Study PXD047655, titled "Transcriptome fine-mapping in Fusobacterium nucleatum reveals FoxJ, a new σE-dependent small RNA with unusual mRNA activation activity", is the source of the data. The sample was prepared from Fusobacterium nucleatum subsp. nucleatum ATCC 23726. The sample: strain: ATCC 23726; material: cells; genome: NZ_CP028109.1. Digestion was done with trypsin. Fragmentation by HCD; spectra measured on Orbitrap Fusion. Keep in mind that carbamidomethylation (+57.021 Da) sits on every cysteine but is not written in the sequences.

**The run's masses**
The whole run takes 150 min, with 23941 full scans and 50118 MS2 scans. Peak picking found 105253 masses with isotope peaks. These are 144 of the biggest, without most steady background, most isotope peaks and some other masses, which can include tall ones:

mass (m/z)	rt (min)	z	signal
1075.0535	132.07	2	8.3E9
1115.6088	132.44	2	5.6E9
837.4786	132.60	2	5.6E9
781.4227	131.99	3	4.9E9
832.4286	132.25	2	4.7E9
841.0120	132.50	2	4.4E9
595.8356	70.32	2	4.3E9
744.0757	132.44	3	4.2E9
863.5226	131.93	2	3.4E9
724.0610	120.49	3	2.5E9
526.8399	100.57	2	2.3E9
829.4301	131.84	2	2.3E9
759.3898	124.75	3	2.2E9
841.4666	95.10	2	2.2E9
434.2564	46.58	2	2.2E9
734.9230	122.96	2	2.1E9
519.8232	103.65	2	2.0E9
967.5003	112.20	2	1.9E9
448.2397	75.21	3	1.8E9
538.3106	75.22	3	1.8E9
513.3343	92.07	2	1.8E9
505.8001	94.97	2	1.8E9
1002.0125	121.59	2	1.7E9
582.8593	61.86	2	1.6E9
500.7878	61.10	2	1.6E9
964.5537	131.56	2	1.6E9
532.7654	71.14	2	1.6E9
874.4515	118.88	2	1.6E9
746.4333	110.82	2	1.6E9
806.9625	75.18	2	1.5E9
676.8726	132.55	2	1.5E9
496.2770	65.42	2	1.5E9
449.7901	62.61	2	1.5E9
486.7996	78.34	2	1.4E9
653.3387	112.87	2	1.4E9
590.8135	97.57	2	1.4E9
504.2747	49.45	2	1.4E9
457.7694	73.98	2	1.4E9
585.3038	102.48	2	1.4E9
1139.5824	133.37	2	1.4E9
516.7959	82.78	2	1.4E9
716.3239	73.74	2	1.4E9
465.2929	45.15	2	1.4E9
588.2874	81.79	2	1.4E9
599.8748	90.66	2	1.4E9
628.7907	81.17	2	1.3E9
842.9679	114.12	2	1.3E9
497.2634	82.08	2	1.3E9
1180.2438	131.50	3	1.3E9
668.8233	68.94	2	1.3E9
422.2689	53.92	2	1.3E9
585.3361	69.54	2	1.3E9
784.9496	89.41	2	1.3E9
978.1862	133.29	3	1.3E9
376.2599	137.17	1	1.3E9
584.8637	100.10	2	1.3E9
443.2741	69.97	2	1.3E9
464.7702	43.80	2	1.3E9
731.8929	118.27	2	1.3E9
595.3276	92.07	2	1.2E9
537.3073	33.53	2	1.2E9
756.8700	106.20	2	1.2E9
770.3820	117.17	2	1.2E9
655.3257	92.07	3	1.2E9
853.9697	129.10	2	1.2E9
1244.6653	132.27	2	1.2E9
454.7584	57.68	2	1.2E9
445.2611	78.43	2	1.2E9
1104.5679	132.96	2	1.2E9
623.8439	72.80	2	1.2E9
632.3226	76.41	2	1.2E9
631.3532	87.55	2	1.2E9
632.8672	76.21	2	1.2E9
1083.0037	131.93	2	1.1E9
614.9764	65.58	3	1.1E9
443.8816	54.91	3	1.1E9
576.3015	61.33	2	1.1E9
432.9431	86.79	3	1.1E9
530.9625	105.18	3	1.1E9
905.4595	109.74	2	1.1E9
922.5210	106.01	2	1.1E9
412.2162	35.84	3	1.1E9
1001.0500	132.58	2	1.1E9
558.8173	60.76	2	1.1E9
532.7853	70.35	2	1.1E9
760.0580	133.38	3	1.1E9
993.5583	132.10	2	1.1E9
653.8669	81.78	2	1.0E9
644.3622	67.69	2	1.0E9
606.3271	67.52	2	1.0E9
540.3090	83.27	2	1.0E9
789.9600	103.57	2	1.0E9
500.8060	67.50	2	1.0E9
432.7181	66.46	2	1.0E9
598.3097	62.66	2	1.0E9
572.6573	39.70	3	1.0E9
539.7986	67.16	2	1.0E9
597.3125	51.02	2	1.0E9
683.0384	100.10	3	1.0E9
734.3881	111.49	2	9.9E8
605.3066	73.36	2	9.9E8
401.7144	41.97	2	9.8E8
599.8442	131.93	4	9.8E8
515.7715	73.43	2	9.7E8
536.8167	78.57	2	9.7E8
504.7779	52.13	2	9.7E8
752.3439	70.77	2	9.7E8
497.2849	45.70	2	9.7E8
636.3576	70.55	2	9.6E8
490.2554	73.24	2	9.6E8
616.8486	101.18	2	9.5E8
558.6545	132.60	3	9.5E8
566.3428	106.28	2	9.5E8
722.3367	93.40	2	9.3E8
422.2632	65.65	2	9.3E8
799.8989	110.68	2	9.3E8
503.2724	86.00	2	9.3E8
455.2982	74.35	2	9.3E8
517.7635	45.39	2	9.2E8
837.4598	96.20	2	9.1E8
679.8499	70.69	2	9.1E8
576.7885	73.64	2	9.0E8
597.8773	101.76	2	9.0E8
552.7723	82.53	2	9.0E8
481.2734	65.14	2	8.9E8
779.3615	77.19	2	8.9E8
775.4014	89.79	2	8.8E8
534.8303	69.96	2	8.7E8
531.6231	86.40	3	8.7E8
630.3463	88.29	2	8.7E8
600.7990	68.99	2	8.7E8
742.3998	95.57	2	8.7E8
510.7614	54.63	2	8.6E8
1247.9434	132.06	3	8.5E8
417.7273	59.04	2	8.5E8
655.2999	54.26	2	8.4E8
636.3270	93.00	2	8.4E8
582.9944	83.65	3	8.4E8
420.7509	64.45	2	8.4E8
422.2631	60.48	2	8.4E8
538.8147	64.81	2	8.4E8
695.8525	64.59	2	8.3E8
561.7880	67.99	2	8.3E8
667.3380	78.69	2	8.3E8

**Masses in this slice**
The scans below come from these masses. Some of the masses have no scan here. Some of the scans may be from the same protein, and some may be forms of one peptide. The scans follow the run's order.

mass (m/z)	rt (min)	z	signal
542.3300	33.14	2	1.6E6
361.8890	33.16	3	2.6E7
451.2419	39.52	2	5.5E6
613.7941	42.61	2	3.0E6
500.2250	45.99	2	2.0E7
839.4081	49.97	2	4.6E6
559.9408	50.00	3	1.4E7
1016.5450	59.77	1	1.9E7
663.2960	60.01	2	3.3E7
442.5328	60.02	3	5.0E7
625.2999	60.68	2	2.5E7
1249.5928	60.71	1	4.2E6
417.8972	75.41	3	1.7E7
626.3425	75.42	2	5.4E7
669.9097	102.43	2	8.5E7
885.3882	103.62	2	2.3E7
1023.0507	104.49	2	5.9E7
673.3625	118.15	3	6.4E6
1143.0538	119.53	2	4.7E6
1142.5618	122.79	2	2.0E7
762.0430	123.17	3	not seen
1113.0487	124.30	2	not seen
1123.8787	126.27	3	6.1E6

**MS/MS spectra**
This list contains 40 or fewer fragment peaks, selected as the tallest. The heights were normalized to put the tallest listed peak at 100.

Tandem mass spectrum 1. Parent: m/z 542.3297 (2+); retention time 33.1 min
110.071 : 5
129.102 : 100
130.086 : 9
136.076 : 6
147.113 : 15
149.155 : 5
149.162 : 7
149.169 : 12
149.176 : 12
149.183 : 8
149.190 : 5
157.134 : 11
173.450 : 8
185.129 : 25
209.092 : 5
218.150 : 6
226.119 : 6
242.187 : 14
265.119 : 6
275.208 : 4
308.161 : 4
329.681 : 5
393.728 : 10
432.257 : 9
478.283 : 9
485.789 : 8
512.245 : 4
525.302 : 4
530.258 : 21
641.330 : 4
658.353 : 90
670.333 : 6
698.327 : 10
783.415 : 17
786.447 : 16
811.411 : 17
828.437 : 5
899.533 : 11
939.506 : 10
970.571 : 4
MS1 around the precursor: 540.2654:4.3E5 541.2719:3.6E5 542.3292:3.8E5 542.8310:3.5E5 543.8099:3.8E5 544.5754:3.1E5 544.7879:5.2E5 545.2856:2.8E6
Possible sequences:
1) IALKPEERK, probability 99%
Assignments:
m/z 147.113: y1+
m/z 432.257: y3+
m/z 658.353: y5+
m/z 329.681: y5++
m/z 786.447: y6+
m/z 393.728: y6++
m/z 899.533: y7+
m/z 970.571: y8+
m/z 485.789: y8++
m/z 185.129: b2+
m/z 129.102: y1-H2O+
m/z 130.086: y1-NH3+
m/z 641.330: y5-NH3+
m/z 157.134: a2+
m/z 242.187: LK internal
m/z 512.245: PEER internal

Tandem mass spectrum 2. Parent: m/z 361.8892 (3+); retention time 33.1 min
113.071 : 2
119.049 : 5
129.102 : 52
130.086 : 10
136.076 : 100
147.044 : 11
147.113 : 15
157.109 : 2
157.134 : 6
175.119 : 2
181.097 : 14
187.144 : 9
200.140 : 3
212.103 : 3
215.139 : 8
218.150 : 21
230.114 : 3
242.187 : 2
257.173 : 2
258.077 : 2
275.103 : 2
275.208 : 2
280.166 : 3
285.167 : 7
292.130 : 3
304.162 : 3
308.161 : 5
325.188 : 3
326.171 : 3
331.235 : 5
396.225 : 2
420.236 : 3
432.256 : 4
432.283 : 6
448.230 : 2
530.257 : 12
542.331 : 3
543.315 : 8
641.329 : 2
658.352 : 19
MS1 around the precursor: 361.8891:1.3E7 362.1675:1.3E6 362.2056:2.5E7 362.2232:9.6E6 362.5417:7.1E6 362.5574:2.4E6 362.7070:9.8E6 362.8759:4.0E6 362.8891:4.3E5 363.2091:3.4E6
The same neutral mass as scan 1, in a different charge state and at about the same time. The peaks in common include scan 1's y1+, y3+ and y5+.
Possible sequences:
1) IALKPEERK, probability 90%
Assignments:
m/z 147.113: y1+
m/z 432.256: y3+
m/z 658.352: y5+
m/z 129.102: y1-H2O+
m/z 130.086: y1-NH3+
m/z 641.329: y5-NH3+
m/z 157.134: a2+
m/z 542.331: parent++

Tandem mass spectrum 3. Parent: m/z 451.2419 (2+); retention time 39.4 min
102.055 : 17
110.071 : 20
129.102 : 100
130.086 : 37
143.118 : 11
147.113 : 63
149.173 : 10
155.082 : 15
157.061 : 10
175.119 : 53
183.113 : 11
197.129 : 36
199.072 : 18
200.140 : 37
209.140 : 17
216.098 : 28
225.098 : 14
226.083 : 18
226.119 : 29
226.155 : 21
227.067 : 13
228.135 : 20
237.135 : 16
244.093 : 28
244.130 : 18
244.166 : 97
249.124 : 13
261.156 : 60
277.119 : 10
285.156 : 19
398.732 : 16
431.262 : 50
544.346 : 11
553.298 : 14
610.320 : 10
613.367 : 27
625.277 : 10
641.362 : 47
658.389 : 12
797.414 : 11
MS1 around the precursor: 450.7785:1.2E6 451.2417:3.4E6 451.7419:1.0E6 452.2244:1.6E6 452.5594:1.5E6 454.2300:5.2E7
Possible sequences:
1) NENIGINK, probability 99%
Assignments:
m/z 147.113: y1+
m/z 261.156: y2+
m/z 431.262: y4+
m/z 544.346: y5+
m/z 658.389: y6+
m/z 244.093: b2+
m/z 129.102: y1-H2O+
m/z 130.086: y1-NH3+
m/z 244.130: y2-NH3+
m/z 641.362: y6-NH3+
m/z 226.083: b2-H2O+
m/z 227.067: b2-NH3+
m/z 216.098: a2+
m/z 285.156: NIG internal
m/z 102.055: immonium E

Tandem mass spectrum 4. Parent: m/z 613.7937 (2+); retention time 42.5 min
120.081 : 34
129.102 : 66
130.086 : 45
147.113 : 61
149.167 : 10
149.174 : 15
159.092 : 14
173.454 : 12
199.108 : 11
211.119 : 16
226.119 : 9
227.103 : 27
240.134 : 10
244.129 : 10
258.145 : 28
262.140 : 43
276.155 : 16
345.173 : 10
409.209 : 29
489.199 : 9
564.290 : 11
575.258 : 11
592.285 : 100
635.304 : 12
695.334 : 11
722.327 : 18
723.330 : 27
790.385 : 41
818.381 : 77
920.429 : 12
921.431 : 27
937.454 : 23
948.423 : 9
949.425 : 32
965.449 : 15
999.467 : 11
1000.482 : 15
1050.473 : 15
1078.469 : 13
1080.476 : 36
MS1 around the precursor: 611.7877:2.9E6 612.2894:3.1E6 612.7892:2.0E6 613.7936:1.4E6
Possible sequences:
1) ARYSNPEFDK, probability 99%
Assignments:
m/z 147.113: y1+
m/z 262.140: y2+
m/z 409.209: y3+
m/z 635.304: y5+
m/z 592.285: b5+
m/z 345.173: b6++
m/z 818.381: b7+
m/z 965.449: b8+
m/z 1080.476: b9+
m/z 129.102: y1-H2O+
m/z 130.086: y1-NH3+
m/z 244.129: y2-H2O+
m/z 211.119: b2-NH3+
m/z 575.258: b5-NH3+
m/z 948.423: b8-NH3+
m/z 564.290: a5+
m/z 790.385: a7+
m/z 937.454: a8+
m/z 199.108: PE-CO internal
m/z 227.103: PE internal
m/z 489.199: PEFD internal
m/z 120.081: immonium F

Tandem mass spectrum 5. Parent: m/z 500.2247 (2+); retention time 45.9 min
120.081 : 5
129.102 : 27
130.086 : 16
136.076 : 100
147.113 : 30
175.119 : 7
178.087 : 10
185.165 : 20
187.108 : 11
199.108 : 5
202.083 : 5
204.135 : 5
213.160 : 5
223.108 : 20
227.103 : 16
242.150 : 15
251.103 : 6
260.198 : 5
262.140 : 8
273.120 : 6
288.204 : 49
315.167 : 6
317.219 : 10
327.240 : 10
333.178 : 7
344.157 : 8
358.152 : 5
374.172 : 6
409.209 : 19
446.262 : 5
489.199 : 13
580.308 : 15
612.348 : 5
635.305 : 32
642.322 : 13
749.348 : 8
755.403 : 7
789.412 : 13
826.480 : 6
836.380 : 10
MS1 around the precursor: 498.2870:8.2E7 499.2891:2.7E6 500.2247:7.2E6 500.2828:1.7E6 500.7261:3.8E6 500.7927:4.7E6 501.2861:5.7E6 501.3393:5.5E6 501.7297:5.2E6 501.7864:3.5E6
Relative to scan 4, this peptide measures about 227.14 Da lighter. Recurring here: that scan's y1+, y2+, y3+ and y5+.
Possible sequences:
1) YSNPEFDK, probability 99%
Assignments:
m/z 147.113: y1+
m/z 262.140: y2+
m/z 409.209: y3+
m/z 635.305: y5+
m/z 749.348: y6+
m/z 836.380: y7+
m/z 251.103: b2+
m/z 129.102: y1-H2O+
m/z 130.086: y1-NH3+
m/z 223.108: a2+
m/z 199.108: PE-CO internal
m/z 202.083: SN internal
m/z 227.103: PE internal
m/z 374.172: PEF internal
m/z 489.199: PEFD internal
m/z 120.081: immonium F
m/z 136.076: immonium Y

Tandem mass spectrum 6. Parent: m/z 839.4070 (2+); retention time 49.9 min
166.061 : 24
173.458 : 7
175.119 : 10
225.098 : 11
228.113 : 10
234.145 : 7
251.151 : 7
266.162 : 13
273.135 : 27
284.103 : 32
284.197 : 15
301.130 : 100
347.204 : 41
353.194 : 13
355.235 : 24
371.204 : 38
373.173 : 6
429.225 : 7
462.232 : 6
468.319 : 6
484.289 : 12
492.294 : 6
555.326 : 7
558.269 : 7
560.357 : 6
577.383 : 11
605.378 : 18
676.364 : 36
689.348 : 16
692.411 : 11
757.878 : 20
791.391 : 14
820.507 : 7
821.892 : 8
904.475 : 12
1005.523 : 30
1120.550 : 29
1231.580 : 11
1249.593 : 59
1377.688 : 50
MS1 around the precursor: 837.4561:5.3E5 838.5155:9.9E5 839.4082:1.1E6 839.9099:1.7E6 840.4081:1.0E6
Possible sequences:
1) YHKEDTLDTIDATR, probability 99%
Assignments:
m/z 175.119: y1+
m/z 347.204: y3+
m/z 462.232: y4+
m/z 676.364: y6+
m/z 791.391: y7+
m/z 904.475: y8+
m/z 1005.523: y9+
m/z 1120.550: y10+
m/z 1249.593: y11+
m/z 1377.688: y12+
m/z 689.348: y12++
m/z 757.878: y13++
m/z 301.130: b2+
m/z 429.225: b3+
m/z 558.269: b4+
m/z 1231.580: y11-H2O+
m/z 273.135: a2+
m/z 266.162: HK internal
m/z 373.173: KED internal

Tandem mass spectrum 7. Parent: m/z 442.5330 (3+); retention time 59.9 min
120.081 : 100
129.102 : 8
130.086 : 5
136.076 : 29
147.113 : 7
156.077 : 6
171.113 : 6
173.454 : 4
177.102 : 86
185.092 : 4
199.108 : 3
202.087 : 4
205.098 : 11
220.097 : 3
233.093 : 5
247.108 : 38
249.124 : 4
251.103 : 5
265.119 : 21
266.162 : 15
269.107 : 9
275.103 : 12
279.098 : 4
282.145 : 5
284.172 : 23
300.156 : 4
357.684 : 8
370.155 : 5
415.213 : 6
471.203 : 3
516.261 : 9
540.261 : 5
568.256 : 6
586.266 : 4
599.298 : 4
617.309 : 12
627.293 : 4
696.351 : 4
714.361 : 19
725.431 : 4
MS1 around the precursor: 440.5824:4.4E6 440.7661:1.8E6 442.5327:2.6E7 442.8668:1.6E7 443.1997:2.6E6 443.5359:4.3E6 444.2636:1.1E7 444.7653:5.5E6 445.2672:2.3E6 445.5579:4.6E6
Possible sequences:
1) GFEYDPTTMHK, probability 99%
Assignments:
m/z 147.113: y1+
m/z 284.172: y2+
m/z 415.213: y3+
m/z 516.261: y4+
m/z 617.309: y5+
m/z 714.361: y6+
m/z 357.684: y6++
m/z 205.098: b2+
m/z 129.102: y1-H2O+
m/z 130.086: y1-NH3+
m/z 266.162: y2-H2O+
m/z 599.298: y5-H2O+
m/z 300.156: y5-H2O++
m/z 696.351: y6-H2O+
m/z 177.102: a2+
m/z 171.113: PT-CO internal
m/z 199.108: PT internal
m/z 251.103: YD-CO internal
m/z 269.107: MH internal
m/z 279.098: YD internal
m/z 370.155: TMH internal
m/z 471.203: TTMH internal
m/z 568.256: PTTMH internal
m/z 120.081: immonium F
m/z 136.076: immonium Y

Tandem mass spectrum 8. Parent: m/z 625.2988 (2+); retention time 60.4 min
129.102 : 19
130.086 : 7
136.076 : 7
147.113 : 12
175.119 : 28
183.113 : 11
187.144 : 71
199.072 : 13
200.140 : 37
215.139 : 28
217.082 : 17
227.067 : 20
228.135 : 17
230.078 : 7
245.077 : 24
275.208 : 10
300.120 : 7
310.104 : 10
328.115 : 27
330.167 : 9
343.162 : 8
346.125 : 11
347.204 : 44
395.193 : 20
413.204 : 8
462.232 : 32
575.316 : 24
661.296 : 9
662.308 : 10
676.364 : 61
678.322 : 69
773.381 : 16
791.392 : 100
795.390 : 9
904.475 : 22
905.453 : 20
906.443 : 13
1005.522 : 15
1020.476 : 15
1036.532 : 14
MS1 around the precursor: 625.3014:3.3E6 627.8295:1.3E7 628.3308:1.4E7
Relative to scan 6, this peptide measures about 428.22 Da lighter. The peaks in common include that scan's y1+, y3+, y4+, y6+, y7+, y8+ and y9+.
Possible sequences:
1) EDTLDTIDATR, probability 99%
Assignments:
m/z 175.119: y1+
m/z 347.204: y3+
m/z 462.232: y4+
m/z 575.316: y5+
m/z 676.364: y6+
m/z 791.392: y7+
m/z 904.475: y8+
m/z 1005.522: y9+
m/z 245.077: b2+
m/z 346.125: b3+
m/z 773.381: y7-H2O+
m/z 227.067: b2-H2O+
m/z 328.115: b3-H2O+
m/z 217.082: a2+
m/z 187.144: TL-CO internal
m/z 215.139: TL internal
m/z 330.167: DTL internal

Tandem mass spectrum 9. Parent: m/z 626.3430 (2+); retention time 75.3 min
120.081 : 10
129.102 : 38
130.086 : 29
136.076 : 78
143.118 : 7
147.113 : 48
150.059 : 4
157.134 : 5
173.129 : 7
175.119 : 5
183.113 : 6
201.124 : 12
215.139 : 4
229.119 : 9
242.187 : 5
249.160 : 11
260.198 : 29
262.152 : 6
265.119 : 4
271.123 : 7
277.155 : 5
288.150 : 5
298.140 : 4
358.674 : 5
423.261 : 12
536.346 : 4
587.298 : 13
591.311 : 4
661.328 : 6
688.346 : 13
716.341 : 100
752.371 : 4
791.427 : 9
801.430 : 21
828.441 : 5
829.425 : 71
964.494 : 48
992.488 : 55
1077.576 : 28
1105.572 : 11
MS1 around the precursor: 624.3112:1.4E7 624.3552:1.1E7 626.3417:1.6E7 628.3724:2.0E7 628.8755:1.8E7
Possible sequences:
1) MRGLEEIYLK, probability 99%
Assignments:
m/z 147.113: y1+
m/z 260.198: y2+
m/z 423.261: y3+
m/z 536.346: y4+
m/z 288.150: b2+
m/z 587.298: b5+
m/z 716.341: b6+
m/z 358.674: b6++
m/z 829.425: b7+
m/z 992.488: b8+
m/z 1105.572: b9+
m/z 129.102: y1-H2O+
m/z 130.086: y1-NH3+
m/z 242.187: y2-H2O+
m/z 271.123: b2-NH3+
m/z 688.346: a6+
m/z 801.430: a7+
m/z 964.494: a8+
m/z 1077.576: a9+
m/z 249.160: IY-CO internal
m/z 277.155: IY internal
m/z 136.076: immonium Y

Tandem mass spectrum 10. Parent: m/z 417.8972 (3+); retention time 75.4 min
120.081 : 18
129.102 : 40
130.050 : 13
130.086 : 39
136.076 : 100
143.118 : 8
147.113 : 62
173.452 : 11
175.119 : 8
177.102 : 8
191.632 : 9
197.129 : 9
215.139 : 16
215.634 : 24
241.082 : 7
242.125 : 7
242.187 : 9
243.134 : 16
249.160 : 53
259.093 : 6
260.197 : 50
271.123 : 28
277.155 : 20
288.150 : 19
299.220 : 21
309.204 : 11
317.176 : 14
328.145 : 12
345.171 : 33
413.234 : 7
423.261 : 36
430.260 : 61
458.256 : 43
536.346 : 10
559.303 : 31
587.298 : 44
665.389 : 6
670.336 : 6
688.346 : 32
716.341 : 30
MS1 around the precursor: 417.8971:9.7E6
The same neutral mass as scan 9, at another charge and at about the same time. Recurring here: that scan's b2+, b5+, b6+, y1+, y2+, y3+ and y4+.
Possible sequences:
1) MRGLEEIYLK, probability 99%
Assignments:
m/z 147.113: y1+
m/z 260.197: y2+
m/z 423.261: y3+
m/z 536.346: y4+
m/z 665.389: y5+
m/z 288.150: b2+
m/z 345.171: b3+
m/z 458.256: b4+
m/z 587.298: b5+
m/z 716.341: b6+
m/z 129.102: y1-H2O+
m/z 130.086: y1-NH3+
m/z 242.187: y2-H2O+
m/z 271.123: b2-NH3+
m/z 328.145: b3-NH3+
m/z 317.176: a3+
m/z 430.260: a4+
m/z 559.303: a5+
m/z 688.346: a6+
m/z 215.139: LE-CO internal
m/z 241.082: EE-H2O internal
m/z 243.134: LE internal
m/z 249.160: IY-CO internal
m/z 259.093: EE internal
m/z 277.155: IY internal
m/z 136.076: immonium Y

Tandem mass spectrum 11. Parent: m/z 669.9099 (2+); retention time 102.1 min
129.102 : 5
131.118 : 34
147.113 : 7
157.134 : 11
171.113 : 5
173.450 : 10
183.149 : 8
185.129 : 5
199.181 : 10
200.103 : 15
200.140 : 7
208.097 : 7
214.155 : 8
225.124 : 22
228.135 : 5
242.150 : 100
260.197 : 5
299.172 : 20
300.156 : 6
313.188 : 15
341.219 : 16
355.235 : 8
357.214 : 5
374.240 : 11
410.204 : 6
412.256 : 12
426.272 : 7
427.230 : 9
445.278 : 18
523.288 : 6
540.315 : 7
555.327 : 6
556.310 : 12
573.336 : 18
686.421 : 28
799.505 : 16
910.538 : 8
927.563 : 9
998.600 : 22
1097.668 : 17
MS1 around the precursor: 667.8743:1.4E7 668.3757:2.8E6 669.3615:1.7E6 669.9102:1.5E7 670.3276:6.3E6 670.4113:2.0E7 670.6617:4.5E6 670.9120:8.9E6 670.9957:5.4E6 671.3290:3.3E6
Possible sequences:
1) LQVAQIIQANLK, probability 99%
Assignments:
m/z 147.113: y1+
m/z 260.197: y2+
m/z 374.240: y3+
m/z 445.278: y4+
m/z 573.336: y5+
m/z 686.421: y6+
m/z 799.505: y7+
m/z 927.563: y8+
m/z 998.600: y9+
m/z 1097.668: y10+
m/z 242.150: b2+
m/z 341.219: b3+
m/z 412.256: b4+
m/z 540.315: b5+
m/z 129.102: y1-H2O+
m/z 357.214: y3-NH3+
m/z 556.310: y5-NH3+
m/z 910.538: y8-NH3+
m/z 225.124: b2-NH3+
m/z 523.288: b5-NH3+
m/z 214.155: a2+
m/z 171.113: VA internal
m/z 200.103: AQ internal
m/z 200.140: QV-CO internal
m/z 228.135: QV internal
m/z 299.172: QVA internal
m/z 313.188: AQI internal
m/z 355.235: QII internal
m/z 426.272: AQII internal
m/z 427.230: QVAQ internal

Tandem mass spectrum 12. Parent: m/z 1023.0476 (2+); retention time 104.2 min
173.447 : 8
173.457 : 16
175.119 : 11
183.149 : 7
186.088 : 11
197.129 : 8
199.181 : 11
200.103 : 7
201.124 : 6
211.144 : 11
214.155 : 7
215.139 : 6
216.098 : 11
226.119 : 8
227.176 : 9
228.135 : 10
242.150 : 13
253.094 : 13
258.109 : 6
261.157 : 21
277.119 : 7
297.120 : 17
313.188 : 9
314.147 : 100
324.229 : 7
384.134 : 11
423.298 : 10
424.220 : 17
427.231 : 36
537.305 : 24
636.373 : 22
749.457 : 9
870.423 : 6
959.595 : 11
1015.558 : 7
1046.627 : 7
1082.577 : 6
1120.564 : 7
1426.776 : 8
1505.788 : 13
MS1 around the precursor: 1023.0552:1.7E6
Possible sequences:
1) NAQIISQEDSPLIVLYNK, probability 99%
Assignments:
m/z 261.157: y2+
m/z 424.220: y3+
m/z 537.305: y4+
m/z 636.373: y5+
m/z 749.457: y6+
m/z 959.595: y8+
m/z 1046.627: y9+
m/z 1505.788: y13+
m/z 186.088: b2+
m/z 314.147: b3+
m/z 427.231: b4+
m/z 297.120: b3-NH3+
m/z 183.149: PL-CO internal
m/z 199.181: II-CO internal
m/z 200.103: AQ internal
m/z 201.124: IS internal
m/z 211.144: PL internal
m/z 214.155: QI-CO internal
m/z 216.098: SQ internal
m/z 227.176: II internal
m/z 242.150: QI internal
m/z 258.109: QE internal
m/z 313.188: AQI internal
m/z 324.229: PLI internal
m/z 423.298: PLIV internal

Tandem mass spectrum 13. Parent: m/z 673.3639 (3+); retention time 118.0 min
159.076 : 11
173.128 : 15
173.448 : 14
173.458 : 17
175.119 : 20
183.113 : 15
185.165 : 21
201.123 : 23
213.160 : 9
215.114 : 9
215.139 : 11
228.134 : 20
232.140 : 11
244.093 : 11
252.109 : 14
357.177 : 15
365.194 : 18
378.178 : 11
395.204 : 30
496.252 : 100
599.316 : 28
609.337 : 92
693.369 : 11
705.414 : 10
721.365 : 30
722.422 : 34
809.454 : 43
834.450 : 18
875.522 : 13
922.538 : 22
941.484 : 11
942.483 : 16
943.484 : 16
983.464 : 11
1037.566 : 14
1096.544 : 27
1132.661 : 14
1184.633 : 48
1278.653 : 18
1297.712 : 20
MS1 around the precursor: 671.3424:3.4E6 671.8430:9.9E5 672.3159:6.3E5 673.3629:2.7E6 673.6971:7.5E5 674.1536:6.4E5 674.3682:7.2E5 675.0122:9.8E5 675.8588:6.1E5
Possible sequences:
1) INEINHIFDLSLITYGR, probability 99%
Assignments:
m/z 175.119: y1+
m/z 232.140: y2+
m/z 395.204: y3+
m/z 496.252: y4+
m/z 609.337: y5+
m/z 722.422: y6+
m/z 809.454: y7+
m/z 922.538: y8+
m/z 1037.566: y9+
m/z 1184.633: y10+
m/z 1297.712: y11+
m/z 228.134: b2+
m/z 357.177: b3+
m/z 721.365: b6+
m/z 834.450: b7+
m/z 1096.544: b9+
m/z 215.114: y2-NH3+
m/z 378.178: y3-NH3+
m/z 1278.653: b11-H2O+
m/z 693.369: a6+
m/z 173.128: LS-CO internal
m/z 183.113: LS-H2O internal
m/z 201.123: LS internal
m/z 215.139: IT internal
m/z 244.093: NE internal
m/z 252.109: NH internal
m/z 365.194: INH internal

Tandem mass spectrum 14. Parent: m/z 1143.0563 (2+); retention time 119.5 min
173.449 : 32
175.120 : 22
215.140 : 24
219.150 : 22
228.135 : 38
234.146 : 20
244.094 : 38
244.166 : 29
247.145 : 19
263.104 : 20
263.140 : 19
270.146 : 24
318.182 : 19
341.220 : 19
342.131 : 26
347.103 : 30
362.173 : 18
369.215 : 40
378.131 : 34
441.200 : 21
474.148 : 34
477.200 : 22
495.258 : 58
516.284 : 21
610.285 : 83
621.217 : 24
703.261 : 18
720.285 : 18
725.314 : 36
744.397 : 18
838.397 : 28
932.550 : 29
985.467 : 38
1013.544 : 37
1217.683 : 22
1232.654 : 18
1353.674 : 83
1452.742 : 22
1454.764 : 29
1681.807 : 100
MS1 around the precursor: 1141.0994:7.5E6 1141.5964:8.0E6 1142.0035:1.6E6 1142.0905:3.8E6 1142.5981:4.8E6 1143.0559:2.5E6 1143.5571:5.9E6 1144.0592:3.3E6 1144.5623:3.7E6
Possible sequences:
1) INEDDFVVPTAVFLDN(+0.98)NFSK, probability 90%
Assignments:
m/z 234.146: y2+
m/z 495.258: y4+
m/z 610.285: y5+
m/z 725.314: y6+
m/z 838.397: y7+
m/z 985.467: y8+
m/z 1353.674: y12+
m/z 1452.742: y13+
m/z 228.135: b2+
m/z 270.146: PTA internal
m/z 318.182: AVF internal
m/z 362.173: DFV internal
m/z 369.215: VPTA internal
m/z 378.131: DDF internal
m/z 474.148: NEDD internal
m/z 477.200: DDFV internal
m/z 516.284: PTAVF internal

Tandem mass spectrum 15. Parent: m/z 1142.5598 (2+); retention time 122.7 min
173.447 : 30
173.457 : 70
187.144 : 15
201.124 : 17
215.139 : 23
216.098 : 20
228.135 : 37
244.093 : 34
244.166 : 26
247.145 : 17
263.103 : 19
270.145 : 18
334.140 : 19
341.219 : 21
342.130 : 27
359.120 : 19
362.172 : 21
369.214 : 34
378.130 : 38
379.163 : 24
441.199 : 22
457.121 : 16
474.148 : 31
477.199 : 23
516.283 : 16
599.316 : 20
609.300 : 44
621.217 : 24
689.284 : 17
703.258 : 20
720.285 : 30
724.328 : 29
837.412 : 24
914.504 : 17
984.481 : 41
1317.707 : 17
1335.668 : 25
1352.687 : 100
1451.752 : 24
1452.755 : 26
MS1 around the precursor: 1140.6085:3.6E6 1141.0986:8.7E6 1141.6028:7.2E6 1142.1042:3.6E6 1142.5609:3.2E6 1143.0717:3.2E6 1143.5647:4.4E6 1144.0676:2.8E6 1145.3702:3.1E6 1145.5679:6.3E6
Compared with scan 14, this peptide measures about 0.99 Da lighter. Recurring here: that scan's b2+. Moved by the same mass: that scan's y5+ to 609.300, y6+ to 724.328, y7+ to 837.412, y8+ to 984.481, y12+ to 1352.687.
Possible sequences:
1) INEDDFVVPTAVFLDNNFSK, probability 90%
Assignments:
m/z 609.300: y5+
m/z 724.328: y6+
m/z 837.412: y7+
m/z 984.481: y8+
m/z 1352.687: y12+
m/z 1451.752: y13+
m/z 228.135: b2+
m/z 1335.668: y12-NH3+
m/z 270.145: PTA internal
m/z 359.120: NED internal
m/z 362.172: DFV internal
m/z 369.214: VPTA internal
m/z 378.130: DDF internal
m/z 474.148: NEDD internal
m/z 477.199: DDFV internal
m/z 516.283: PTAVF internal
m/z 1452.755: y13+ 13C

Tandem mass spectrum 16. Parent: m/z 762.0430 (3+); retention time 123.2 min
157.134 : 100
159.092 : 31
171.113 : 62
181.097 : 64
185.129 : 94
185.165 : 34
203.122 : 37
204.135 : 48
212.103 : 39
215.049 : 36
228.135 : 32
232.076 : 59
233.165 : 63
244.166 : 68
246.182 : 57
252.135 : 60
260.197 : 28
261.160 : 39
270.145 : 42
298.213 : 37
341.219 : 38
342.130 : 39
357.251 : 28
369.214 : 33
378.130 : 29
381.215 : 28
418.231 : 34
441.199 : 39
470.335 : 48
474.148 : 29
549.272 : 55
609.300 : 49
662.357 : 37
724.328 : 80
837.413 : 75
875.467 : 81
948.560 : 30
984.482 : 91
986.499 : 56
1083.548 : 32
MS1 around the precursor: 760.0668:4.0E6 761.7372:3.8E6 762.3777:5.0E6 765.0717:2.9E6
The same neutral mass as scan 15, at another charge and at about the same time. Shared peaks include that scan's b2+, y5+, y6+, y7+ and y8+.
Possible sequences:
1) INEDDFVVPTAVFLDNNFSK, probability 90%
Assignments:
m/z 381.215: y3+
m/z 609.300: y5+
m/z 724.328: y6+
m/z 837.413: y7+
m/z 984.482: y8+
m/z 1083.548: y9+
m/z 228.135: b2+

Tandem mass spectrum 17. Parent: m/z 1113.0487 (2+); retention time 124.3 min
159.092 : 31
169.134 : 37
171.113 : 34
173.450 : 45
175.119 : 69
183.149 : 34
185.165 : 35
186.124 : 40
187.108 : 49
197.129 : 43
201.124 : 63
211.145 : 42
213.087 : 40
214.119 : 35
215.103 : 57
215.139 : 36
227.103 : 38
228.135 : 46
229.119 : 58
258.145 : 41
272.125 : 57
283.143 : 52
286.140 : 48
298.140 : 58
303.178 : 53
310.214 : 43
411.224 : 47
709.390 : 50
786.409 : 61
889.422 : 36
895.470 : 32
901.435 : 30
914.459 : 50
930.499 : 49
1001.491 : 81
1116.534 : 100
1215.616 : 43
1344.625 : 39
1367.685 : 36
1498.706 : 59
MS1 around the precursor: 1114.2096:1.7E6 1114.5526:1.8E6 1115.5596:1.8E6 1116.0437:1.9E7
Possible sequences:
1) DVGIDMNIETLEWGTYLQK, probability 90%
Assignments:
m/z 709.390: y6+
m/z 895.470: y7+
m/z 1367.685: y11+
m/z 215.103: b2+
m/z 272.125: b3+
m/z 258.145: y2-NH3+
m/z 187.108: a2+
m/z 286.140: GID internal
m/z 159.092: immonium W

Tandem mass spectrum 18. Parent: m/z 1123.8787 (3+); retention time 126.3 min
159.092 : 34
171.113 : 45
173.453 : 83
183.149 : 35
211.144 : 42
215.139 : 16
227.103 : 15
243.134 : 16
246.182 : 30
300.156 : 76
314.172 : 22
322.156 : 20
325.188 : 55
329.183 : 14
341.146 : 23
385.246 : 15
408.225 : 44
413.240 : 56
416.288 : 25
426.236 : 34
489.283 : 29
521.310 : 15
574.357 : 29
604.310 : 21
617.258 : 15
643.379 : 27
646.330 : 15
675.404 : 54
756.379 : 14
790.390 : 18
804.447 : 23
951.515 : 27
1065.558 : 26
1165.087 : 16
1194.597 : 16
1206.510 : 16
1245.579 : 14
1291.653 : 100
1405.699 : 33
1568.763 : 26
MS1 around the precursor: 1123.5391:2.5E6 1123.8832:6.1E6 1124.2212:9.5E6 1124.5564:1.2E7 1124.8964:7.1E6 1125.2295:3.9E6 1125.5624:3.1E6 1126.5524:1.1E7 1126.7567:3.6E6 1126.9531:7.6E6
Possible sequences: unassigned

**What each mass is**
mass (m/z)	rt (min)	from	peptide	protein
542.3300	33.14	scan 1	IALKPEERK	ABC transporter, substrate-binding protein, family 5 (D5RA40)
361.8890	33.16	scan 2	IALKPEERK	ABC transporter, substrate-binding protein, family 5 (D5RA40)
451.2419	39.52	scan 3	NENIGINK	ABC transporter, substrate-binding protein, family 5 (D5RA40)
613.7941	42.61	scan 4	ARYSNPEFDK	ABC transporter, substrate-binding protein, family 5 (D5RA40)
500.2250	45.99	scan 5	YSNPEFDK	ABC transporter, substrate-binding protein, family 5 (D5RA40)
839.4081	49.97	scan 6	YHKEDTLDTIDATR	Thioredoxin family protein (D5RCJ5)
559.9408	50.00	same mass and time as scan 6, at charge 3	YHKEDTLDTIDATR	Thioredoxin family protein (D5RCJ5)
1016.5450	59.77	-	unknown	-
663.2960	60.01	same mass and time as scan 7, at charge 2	GFEYDPTTMHK	ABC transporter, substrate-binding protein, family 5 (D5RA40)
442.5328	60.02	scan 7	GFEYDPTTMHK	ABC transporter, substrate-binding protein, family 5 (D5RA40)
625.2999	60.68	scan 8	EDTLDTIDATR	Thioredoxin family protein (D5RCJ5)
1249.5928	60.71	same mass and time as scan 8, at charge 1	EDTLDTIDATR	Thioredoxin family protein (D5RCJ5)
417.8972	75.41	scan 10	MRGLEEIYLK	Thioredoxin family protein (D5RCJ5)
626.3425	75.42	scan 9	MRGLEEIYLK	Thioredoxin family protein (D5RCJ5)
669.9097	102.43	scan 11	LQVAQIIQANLK	ABC transporter, substrate-binding protein, family 5 (D5RA40)
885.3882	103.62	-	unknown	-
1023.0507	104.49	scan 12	NAQIISQEDSPLIVLYNK	ABC transporter, substrate-binding protein, family 5 (D5RA40)
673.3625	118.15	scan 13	INEINHIFDLSLITYGR	Thioredoxin family protein (D5RCJ5)
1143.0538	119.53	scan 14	INEDDFVVPTAVFLDN(+0.98)NFSK	Thioredoxin family protein (D5RCJ5)
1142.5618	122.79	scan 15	INEDDFVVPTAVFLDNNFSK	Thioredoxin family protein (D5RCJ5)
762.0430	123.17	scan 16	INEDDFVVPTAVFLDNNFSK	Thioredoxin family protein (D5RCJ5)
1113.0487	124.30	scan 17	DVGIDMNIETLEWGTYLQK	ABC transporter, substrate-binding protein, family 5 (D5RA40)
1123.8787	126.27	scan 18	unknown	-

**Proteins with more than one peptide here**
- Scans 1, 2, 3, 4, 5, 7, 11, 12 and 17: 8 peptides of ABC transporter, substrate-binding protein, family 5 (HMPREF0397_0075, D5RA40). These scans cover residues 355-385, 425-434, 441-449, 454-479 and 483-493 of its 500 residues.
- Scans 6, 8, 9, 10, 13, 14, 15 and 16: 5 peptides of Thioredoxin family protein (HMPREF0397_0930, D5RCJ5). These scans cover residues 1-10, 76-92, 103-122 and 133-146 of its 165 residues.